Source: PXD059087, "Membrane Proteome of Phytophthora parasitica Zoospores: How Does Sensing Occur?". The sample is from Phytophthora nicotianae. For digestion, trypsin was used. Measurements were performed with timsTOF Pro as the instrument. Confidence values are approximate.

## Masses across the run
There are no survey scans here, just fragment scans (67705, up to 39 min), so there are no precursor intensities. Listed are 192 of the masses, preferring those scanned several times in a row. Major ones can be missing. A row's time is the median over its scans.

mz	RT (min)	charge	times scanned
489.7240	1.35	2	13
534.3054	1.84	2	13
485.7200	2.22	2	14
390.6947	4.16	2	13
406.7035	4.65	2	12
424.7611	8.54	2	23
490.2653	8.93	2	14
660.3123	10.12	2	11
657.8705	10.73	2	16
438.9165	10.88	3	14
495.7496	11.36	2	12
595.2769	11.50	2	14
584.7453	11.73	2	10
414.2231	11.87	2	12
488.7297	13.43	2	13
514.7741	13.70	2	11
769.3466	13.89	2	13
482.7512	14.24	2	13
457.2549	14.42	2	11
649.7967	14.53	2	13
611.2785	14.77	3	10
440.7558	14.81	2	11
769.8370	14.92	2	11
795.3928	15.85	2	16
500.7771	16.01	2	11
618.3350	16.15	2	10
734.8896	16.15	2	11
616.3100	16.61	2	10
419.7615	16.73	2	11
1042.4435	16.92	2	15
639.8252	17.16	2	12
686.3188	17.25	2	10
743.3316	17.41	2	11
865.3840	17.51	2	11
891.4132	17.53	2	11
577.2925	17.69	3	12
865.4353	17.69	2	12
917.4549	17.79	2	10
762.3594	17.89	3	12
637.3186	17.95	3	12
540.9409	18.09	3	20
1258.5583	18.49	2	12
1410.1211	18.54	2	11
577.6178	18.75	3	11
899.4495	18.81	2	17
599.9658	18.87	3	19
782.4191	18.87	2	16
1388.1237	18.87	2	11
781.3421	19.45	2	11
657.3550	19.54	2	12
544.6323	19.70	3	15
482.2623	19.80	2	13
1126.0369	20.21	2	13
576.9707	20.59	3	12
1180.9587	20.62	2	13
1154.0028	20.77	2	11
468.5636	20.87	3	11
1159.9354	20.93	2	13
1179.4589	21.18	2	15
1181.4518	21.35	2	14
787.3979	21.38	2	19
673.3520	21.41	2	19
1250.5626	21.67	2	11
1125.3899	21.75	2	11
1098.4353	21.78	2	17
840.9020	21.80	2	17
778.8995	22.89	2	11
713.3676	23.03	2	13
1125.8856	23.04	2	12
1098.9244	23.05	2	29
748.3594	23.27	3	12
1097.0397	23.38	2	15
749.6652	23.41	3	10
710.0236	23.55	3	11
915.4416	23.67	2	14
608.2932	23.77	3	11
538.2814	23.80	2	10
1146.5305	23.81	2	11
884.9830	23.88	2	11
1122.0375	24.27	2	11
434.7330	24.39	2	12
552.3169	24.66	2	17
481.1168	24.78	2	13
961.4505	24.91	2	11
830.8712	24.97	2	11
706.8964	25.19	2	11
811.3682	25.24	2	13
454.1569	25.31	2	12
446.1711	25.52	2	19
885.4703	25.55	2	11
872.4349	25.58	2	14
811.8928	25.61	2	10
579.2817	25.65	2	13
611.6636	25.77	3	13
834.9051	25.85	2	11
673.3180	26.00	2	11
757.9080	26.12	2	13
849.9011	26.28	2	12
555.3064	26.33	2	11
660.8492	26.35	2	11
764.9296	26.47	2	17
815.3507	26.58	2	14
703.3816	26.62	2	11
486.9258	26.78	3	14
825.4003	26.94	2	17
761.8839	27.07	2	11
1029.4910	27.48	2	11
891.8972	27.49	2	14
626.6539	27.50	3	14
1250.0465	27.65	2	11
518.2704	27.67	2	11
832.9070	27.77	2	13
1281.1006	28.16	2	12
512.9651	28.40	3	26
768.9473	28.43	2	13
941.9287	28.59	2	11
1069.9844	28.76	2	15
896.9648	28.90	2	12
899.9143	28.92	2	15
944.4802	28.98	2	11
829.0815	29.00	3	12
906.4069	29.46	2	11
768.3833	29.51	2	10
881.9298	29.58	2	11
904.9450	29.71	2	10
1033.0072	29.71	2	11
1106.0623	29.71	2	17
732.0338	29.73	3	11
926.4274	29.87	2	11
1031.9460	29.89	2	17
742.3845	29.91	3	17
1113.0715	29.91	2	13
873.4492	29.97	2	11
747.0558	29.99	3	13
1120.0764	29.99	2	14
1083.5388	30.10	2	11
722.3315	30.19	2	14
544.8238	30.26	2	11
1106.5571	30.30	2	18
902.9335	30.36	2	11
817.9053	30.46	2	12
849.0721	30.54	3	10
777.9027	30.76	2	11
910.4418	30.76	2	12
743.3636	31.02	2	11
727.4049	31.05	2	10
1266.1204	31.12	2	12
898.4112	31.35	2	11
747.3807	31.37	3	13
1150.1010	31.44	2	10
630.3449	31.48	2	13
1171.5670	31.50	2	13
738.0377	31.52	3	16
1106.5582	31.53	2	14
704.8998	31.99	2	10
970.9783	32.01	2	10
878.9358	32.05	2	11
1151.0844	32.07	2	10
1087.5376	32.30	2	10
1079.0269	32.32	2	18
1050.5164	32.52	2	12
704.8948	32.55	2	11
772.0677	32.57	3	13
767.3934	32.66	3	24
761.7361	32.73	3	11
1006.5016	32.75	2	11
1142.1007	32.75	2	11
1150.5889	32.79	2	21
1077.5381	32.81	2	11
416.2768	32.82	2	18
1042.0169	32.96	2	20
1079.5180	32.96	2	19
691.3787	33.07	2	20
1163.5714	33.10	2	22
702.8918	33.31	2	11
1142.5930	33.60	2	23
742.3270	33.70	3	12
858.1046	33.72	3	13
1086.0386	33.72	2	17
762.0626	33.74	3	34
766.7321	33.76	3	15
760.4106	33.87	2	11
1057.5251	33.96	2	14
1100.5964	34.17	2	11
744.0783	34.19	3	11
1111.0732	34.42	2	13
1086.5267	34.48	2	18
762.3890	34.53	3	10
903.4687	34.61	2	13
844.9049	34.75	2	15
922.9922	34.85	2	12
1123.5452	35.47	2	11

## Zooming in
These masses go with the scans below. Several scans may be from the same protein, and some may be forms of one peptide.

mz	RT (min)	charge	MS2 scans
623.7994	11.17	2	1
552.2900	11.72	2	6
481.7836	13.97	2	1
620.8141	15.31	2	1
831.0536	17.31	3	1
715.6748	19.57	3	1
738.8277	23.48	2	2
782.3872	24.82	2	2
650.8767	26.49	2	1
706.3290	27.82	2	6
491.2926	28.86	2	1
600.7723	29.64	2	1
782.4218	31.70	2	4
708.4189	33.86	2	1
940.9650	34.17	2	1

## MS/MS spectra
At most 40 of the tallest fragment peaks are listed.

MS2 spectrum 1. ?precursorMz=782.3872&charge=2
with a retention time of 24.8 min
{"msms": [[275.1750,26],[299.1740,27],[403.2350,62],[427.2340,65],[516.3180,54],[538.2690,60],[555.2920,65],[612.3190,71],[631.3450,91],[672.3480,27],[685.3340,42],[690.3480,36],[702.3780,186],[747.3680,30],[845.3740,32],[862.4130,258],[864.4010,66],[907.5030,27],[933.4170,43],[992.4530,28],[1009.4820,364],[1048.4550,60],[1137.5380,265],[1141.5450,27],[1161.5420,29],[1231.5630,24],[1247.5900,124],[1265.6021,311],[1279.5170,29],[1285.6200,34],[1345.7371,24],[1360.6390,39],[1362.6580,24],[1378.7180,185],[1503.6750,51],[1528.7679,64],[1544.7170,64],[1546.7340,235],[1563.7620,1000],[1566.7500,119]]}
Assignment: ANIQQFC[+57.0215]ADIQAGK
Estimated confidence: very high
Protein: Leukotriene A-4 hydrolase (AM587_10011396, A0A0W8CXJ3)
Labelled peaks: y3 (275.18), b3 (299.17), y4 (403.24), b4 (427.23), y5 (516.32), b5-NH3 (538.27), b5 (555.29), y6 (631.35), b6-NH3 (685.33), y7 (702.38), b7-NH3 (845.37), y8 (862.41), b8 (933.42), y9-NH3 (992.45), y9 (1009.48), b9 (1048.46), y10 (1137.54), b10 (1161.54), y11-H2O (1247.59), y11 (1265.60), b12 (1360.64), p (1563.76)

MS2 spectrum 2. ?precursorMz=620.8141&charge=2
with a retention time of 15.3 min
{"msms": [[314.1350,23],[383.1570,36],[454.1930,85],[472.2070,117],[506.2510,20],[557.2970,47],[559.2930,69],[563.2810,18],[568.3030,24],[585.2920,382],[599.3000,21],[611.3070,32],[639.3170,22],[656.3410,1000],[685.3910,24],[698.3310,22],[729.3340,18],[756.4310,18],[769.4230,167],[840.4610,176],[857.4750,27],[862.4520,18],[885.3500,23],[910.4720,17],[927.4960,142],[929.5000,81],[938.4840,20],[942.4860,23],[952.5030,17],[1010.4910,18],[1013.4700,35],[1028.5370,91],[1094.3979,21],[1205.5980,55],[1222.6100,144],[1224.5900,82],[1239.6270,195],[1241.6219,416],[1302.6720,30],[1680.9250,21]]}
Assignment: DPTSALPPASER
Estimated confidence: very high
Protein: Leukotriene A-4 hydrolase (AM587_10011396, A0A0W8CXJ3)
Labelled peaks: b3 (314.14), b4-H2O (383.16), b5-H2O (454.19), b5 (472.21), a6 (557.30), y5 (559.29), b6 (585.29), y6-NH3 (639.32), y6 (656.34), y7 (769.42), y8 (840.46), y9-NH3 (910.47), y9 (927.50), y10 (1028.54)

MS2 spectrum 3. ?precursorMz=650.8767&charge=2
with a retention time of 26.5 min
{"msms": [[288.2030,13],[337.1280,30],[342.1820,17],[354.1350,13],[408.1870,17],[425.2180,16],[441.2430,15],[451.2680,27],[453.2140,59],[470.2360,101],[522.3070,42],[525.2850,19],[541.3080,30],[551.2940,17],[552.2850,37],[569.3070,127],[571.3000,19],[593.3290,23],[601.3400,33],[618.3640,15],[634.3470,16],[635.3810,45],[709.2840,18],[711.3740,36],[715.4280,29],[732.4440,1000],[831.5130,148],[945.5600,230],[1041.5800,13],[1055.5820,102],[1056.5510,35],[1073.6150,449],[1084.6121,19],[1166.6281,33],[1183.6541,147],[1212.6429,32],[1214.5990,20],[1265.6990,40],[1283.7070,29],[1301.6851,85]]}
Assignment: VQQNVPLAYIR
Estimated confidence: very high
Protein: Leukotriene A-4 hydrolase (AM587_10011396, A0A0W8CXJ3)
Labelled peaks: y2 (288.20), y3 (451.27), b4-NH3 (453.21), b4 (470.24), y4 (522.31), a5 (541.31), b5-H2O (551.29), b5-NH3 (552.29), b5 (569.31), y10++ (601.34), y5-NH3 (618.36), y6 (732.44), y7 (831.51), y8 (945.56), y9 (1073.62)

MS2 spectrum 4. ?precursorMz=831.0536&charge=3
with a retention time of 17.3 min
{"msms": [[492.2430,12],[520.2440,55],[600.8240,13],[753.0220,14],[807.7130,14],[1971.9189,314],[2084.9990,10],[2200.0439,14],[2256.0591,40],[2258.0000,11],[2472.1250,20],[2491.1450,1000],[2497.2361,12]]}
Assignment: AYGDLPATNDASDNRPTQSLNDR
Estimated confidence: low
Protein: Carbonic anhydrase (L914_19870, W2MBA7), if the peptide is right
Labelled peaks: a5 (492.24), b5 (520.24), y21+++ (753.02), y18 (1971.92), y19 (2085.00), y20 (2200.04), p (2491.15)

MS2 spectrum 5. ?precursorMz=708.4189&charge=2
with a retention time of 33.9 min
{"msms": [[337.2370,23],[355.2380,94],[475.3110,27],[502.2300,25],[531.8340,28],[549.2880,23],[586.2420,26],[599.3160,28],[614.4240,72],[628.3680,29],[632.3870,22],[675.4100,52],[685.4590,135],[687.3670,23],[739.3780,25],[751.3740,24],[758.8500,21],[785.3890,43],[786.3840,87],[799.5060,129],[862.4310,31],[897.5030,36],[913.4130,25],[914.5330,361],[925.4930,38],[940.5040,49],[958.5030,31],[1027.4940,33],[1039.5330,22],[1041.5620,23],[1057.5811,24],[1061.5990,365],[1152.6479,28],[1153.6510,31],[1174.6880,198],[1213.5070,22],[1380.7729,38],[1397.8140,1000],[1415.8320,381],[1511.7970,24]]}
Assignment: QLLFDNAGVVIVK
Estimated confidence: very high
Protein: Leukotriene A-4 hydrolase (AM587_10011396, A0A0W8CXJ3)
Labelled peaks: b3 (355.24), b5-H2O (599.32), y6 (614.42), y7 (685.46), b7-NH3 (785.39), y8 (799.51), y9-NH3 (897.50), y9 (914.53), b9-H2O (940.50), b9 (958.50), b10 (1057.58), y10 (1061.60), b11-H2O (1152.65), b11-H2O 13C (1153.65), y11 (1174.69), p (1415.83)

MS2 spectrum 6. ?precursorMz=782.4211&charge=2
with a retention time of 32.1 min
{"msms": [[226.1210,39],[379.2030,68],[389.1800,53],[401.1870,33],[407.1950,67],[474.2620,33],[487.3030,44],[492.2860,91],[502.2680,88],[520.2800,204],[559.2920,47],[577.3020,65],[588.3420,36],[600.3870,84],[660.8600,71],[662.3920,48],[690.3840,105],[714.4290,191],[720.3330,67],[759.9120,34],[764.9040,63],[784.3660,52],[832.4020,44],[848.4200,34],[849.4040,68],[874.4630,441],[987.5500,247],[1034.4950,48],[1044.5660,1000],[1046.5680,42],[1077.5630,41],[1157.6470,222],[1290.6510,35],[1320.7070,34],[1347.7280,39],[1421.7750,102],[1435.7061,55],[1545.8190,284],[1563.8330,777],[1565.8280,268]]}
Assignment: AATYLGLC[+57.0215]NLNVVR
Estimated confidence: very high
Protein: Leukotriene A-4 hydrolase (AM587_10011396, A0A0W8CXJ3)
Labelled peaks: b3-H2O (226.12), a4 (379.20), b4-H2O (389.18), b4 (407.20), y4 (487.30), a5 (492.29), b5-H2O (502.27), b5 (520.28), b6-H2O (559.29), b6 (577.30), y5 (600.39), y11++ (660.86), a7 (662.39), b7 (690.38), y6 (714.43), b8-H2O (832.40), y7 (874.46), y8 (987.55), y9 (1044.57), b10 (1077.56), y10 (1157.65), b12 (1290.65), y11 (1320.71), y12 (1421.78), p (1563.83)

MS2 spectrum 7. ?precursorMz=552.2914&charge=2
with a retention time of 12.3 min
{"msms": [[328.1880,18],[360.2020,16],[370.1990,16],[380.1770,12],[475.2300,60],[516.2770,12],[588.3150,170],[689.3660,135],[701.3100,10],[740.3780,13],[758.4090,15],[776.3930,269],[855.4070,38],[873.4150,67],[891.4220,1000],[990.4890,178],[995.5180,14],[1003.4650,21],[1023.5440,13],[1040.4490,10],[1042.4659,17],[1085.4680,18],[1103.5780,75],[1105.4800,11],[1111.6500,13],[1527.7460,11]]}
Assignment: LVDSTIDNAR
Estimated confidence: very high
Protein: Uncharacterized protein (L914_00417, W2P745)
Labelled peaks: b3 (328.19), y3 (360.20), y4 (475.23), b5 (516.28), y5 (588.32), y6 (689.37), y7 (776.39), y8-H2O (873.42), y8 (891.42), y9 (990.49), p (1103.58)

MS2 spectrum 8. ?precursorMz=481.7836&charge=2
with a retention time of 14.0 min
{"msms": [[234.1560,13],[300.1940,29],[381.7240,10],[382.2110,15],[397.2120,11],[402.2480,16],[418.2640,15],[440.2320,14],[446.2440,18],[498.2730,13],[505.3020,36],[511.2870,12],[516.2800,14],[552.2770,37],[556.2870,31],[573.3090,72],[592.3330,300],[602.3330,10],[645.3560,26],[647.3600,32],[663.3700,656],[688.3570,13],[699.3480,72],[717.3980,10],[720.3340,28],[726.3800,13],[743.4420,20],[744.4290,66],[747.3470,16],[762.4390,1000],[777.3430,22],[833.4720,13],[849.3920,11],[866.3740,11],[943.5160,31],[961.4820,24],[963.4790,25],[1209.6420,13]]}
Assignment: SIVASSLASK
Estimated confidence: very high
Protein: Leukotriene A-4 hydrolase (AM587_10011396, A0A0W8CXJ3)
Labelled peaks: b3 (300.19), y8++ (381.72), y4 (418.26), y5 (505.30), y6 (592.33), y7-H2O (645.36), y7 (663.37), y8-H2O (744.43), y8 (762.44)

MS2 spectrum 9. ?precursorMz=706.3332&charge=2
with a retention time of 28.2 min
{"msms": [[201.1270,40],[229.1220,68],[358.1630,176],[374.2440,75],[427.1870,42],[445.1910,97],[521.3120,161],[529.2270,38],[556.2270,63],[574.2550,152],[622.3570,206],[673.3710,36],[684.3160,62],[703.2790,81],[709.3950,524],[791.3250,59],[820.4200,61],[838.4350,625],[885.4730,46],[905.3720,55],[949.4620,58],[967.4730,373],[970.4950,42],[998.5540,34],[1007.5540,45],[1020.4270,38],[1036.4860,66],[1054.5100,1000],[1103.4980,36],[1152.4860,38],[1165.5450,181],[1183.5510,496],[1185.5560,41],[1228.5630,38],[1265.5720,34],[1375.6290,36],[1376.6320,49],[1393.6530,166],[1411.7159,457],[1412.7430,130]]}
Assignment: DLESEESTFNLK
Estimated confidence: very high
Protein: Carbonic anhydrase (L914_19870, W2MBA7)
Labelled peaks: a2 (201.13), b2 (229.12), b3 (358.16), y3 (374.24), b4-H2O (427.19), b4 (445.19), y4 (521.31), b5-H2O (556.23), y5 (622.36), b6 (703.28), y6 (709.40), y7-H2O (820.42), y7 (838.44), y8-H2O (949.46), y8 (967.47), b9-H2O (1020.43), y9-H2O (1036.49), y9 (1054.51), b10 (1152.49), y10-H2O (1165.55), y10 (1183.55), b11 (1265.57)

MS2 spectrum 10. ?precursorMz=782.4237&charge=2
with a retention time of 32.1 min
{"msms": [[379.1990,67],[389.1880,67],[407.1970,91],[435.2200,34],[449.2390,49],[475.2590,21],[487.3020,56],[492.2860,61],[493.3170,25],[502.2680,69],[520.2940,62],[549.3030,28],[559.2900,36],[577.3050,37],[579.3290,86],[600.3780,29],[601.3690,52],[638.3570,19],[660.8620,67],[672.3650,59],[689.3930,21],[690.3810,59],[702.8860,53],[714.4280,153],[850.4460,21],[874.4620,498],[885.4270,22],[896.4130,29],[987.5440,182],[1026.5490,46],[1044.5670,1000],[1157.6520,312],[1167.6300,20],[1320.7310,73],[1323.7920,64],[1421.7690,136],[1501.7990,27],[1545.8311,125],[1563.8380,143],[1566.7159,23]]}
Same precursor as scan 6 and at about the same time. The peaks in common include that scan's y6, y7, y8, y9, y10, y11, y11++ and y12.
Assignment: AATYLGLC[+57.0215]NLNVVR
Estimated confidence: very high
Protein: Leukotriene A-4 hydrolase (AM587_10011396, A0A0W8CXJ3)
Labelled peaks: a4 (379.20), b4-H2O (389.19), b4 (407.20), int ATYL (449.24), y4 (487.30), b5-H2O (502.27), a6 (549.30), b6-H2O (559.29), b6 (577.31), y10++ (579.33), y5 (600.38), y11++ (660.86), b7 (690.38), y6 (714.43), y7 (874.46), y8 (987.54), y9 (1044.57), y10 (1157.65), y11 (1320.73), y12 (1421.77), p (1563.84)

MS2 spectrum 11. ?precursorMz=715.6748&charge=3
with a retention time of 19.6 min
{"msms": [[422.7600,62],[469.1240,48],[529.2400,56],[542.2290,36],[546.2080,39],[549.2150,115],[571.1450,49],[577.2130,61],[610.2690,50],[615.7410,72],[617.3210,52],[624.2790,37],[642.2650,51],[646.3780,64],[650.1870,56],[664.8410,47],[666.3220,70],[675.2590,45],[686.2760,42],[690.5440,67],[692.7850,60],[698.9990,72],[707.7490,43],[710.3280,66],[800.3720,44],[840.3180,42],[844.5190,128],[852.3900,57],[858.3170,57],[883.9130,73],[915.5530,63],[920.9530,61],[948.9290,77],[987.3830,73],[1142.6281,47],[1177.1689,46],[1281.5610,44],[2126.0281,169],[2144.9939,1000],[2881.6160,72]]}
Assignment: EHLM[+15.9949]TDDEQDAVVEELKK
Estimated confidence: high
Protein: Leukotriene A-4 hydrolase (AM587_10011396, A0A0W8CXJ3)
Labelled peaks: y7++ (422.76), b9-H2O++ (549.22), b5-H2O (610.27), b10++ (615.74), y5 (646.38), b7-H2O (840.32), y7 (844.52), b7 (858.32), y8 (915.55), b8 (987.38), p (2144.99)

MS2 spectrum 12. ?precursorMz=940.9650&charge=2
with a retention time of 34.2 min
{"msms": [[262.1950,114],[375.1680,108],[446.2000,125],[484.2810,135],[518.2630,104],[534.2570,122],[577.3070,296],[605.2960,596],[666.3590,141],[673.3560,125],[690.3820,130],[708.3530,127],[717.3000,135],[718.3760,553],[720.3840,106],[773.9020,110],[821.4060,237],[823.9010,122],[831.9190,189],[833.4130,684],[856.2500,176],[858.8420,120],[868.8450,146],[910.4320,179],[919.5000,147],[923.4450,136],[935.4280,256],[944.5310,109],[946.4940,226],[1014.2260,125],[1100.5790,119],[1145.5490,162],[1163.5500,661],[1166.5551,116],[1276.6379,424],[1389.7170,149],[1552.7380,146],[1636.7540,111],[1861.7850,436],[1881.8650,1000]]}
Assignment: AFSDALLDLNTTDEEVK
Estimated confidence: high
Protein: Leukotriene A-4 hydrolase (AM587_10011396, A0A0W8CXJ3)
Labelled peaks: b6 (605.30), a7 (690.38), b7 (718.38), y7 (821.41), y15++ (831.92), b8 (833.41), y8 (935.43), b9 (946.49), y10-H2O (1145.55), y10 (1163.55), y11 (1276.64), y12 (1389.72)

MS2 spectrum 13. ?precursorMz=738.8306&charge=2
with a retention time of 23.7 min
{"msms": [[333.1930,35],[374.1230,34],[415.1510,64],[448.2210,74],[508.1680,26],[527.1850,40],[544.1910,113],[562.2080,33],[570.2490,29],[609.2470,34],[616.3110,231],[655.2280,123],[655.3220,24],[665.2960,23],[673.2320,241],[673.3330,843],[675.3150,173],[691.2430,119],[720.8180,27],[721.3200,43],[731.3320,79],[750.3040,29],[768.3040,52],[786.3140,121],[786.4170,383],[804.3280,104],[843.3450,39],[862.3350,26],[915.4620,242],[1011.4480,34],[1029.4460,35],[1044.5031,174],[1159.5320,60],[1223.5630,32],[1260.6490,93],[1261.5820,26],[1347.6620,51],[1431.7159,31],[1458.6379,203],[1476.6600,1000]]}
Assignment: ESTDEELGPADWK
Estimated confidence: very high
Protein: Carbonic anhydrase (L914_19870, W2MBA7)
Labelled peaks: y2 (333.19), int DEE (374.12), b4-H2O (415.15), y3 (448.22), b5-H2O (544.19), y5 (616.31), y6-H2O (655.32), b6-H2O (673.23), y6 (673.33), b6 (691.24), b7-H2O (786.31), y7 (786.42), b7 (804.33), b8-H2O (843.35), y8 (915.46), b10 (1029.45), y9 (1044.50), y10 (1159.53), p (1476.66)

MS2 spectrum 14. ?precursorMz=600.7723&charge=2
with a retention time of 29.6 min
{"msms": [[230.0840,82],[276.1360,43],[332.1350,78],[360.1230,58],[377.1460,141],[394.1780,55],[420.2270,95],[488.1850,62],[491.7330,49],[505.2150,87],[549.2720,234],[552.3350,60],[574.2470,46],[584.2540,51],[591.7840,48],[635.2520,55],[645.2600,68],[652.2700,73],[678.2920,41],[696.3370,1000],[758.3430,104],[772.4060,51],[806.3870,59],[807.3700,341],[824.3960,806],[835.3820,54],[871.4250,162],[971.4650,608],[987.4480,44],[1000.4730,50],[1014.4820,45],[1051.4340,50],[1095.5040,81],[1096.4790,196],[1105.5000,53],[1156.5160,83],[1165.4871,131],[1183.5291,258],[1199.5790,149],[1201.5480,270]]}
Assignment: DNFQFEWSK
Estimated confidence: very high
Protein: Leukotriene A-4 hydrolase (AM587_10011396, A0A0W8CXJ3)
Labelled peaks: int FQ (276.14), b3-NH3 (360.12), b3 (377.15), y3 (420.23), b4-NH3 (488.19), y4 (549.27), b5-NH3 (635.25), b5 (652.27), y5 (696.34), y6-H2O (806.39), y6-NH3 (807.37), y6 (824.40), y7 (971.47)

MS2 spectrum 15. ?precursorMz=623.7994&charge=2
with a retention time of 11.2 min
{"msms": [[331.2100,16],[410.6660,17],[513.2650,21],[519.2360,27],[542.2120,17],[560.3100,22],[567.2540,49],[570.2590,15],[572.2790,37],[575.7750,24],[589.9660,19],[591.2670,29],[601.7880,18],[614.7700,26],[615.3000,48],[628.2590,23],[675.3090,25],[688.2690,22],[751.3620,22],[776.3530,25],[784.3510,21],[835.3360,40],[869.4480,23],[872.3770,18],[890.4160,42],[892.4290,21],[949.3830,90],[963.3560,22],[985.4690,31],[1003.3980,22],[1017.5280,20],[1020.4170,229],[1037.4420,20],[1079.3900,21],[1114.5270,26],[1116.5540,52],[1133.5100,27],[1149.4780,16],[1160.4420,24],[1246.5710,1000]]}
Assignment: ILANC[+57.0215]DNN[+0.9840]GVR
Estimated confidence: high
Also possible: ILANC[+57.0215]DN[+0.9840]NGVR - very low
Too few site-determining ions to place the modification firmly.
Protein: Uncharacterized protein (L914_00417, W2P745)
Labelled peaks (first sequence): y3 (331.21), y10++ (567.25), b5 (572.28), y6 (675.31), y7 (835.34), y8 (949.38), y9-NH3 (1003.40), y9 (1020.42), y10 (1133.51)

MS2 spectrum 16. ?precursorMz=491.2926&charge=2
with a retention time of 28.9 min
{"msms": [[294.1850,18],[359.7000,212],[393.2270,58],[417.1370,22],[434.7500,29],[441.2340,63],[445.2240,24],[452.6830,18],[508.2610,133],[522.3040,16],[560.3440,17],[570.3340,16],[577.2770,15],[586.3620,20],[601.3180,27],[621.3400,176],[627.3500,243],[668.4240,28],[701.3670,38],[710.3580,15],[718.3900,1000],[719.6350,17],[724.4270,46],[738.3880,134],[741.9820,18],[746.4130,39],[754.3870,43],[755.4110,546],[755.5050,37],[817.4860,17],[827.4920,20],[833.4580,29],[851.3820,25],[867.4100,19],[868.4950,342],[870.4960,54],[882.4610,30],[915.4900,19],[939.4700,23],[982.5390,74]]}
Assignment: ILQGLYFK
Estimated confidence: very high
Protein: Uncharacterized protein (L914_00417, W2P745)
Labelled peaks: y2 (294.19), y7++ (434.75), y4 (570.33), y5 (627.35), y6-NH3 (738.39), y6 (755.41), y7 (868.50)

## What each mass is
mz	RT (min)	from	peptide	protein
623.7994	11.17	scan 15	ILANC[+57.0215]DNN[+0.9840]GVR (site uncertain)	Uncharacterized protein (W2P745)
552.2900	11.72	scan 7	LVDSTIDNAR	Uncharacterized protein (W2P745)
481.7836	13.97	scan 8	SIVASSLASK	Leukotriene A-4 hydrolase (A0A0W8CXJ3)
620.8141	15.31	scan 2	DPTSALPPASER	Leukotriene A-4 hydrolase (A0A0W8CXJ3)
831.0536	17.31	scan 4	AYGDLPATNDASDNRPTQSLNDR (uncertain)	Carbonic anhydrase (W2MBA7), if the peptide is right
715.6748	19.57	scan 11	EHLM[+15.9949]TDDEQDAVVEELKK	Leukotriene A-4 hydrolase (A0A0W8CXJ3)
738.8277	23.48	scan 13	ESTDEELGPADWK	Carbonic anhydrase (W2MBA7)
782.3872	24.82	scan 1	ANIQQFC[+57.0215]ADIQAGK	Leukotriene A-4 hydrolase (A0A0W8CXJ3)
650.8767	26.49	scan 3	VQQNVPLAYIR	Leukotriene A-4 hydrolase (A0A0W8CXJ3)
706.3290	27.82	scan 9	DLESEESTFNLK	Carbonic anhydrase (W2MBA7)
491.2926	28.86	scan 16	ILQGLYFK	Uncharacterized protein (W2P745)
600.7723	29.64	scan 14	DNFQFEWSK	Leukotriene A-4 hydrolase (A0A0W8CXJ3)
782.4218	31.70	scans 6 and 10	AATYLGLC[+57.0215]NLNVVR	Leukotriene A-4 hydrolase (A0A0W8CXJ3)
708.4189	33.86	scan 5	QLLFDNAGVVIVK	Leukotriene A-4 hydrolase (A0A0W8CXJ3)
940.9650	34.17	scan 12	AFSDALLDLNTTDEEVK	Leukotriene A-4 hydrolase (A0A0W8CXJ3)

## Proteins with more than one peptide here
- Scans 1, 2, 3, 5, 6, 8, 10, 11, 12 and 14: 9 peptides of Leukotriene A-4 hydrolase (AM587_10011396, A0A0W8CXJ3). These scans cover residues 178-191, 288-301, 333-341, 427-444, 597-613, 841-853, 913-924 and 971-991 of its 1058 residues.
- Scans 7, 15 and 16: 3 peptides of Uncharacterized protein (L914_00417, W2P745). These scans cover residues 137-146 and 205-223 of its 328 residues.
- Scans 9 and 13: 2 peptides of Carbonic anhydrase (L914_19870, W2MBA7). These scans cover residues 30-42 and 177-188 of its 272 residues. Scan 4 may belong here too.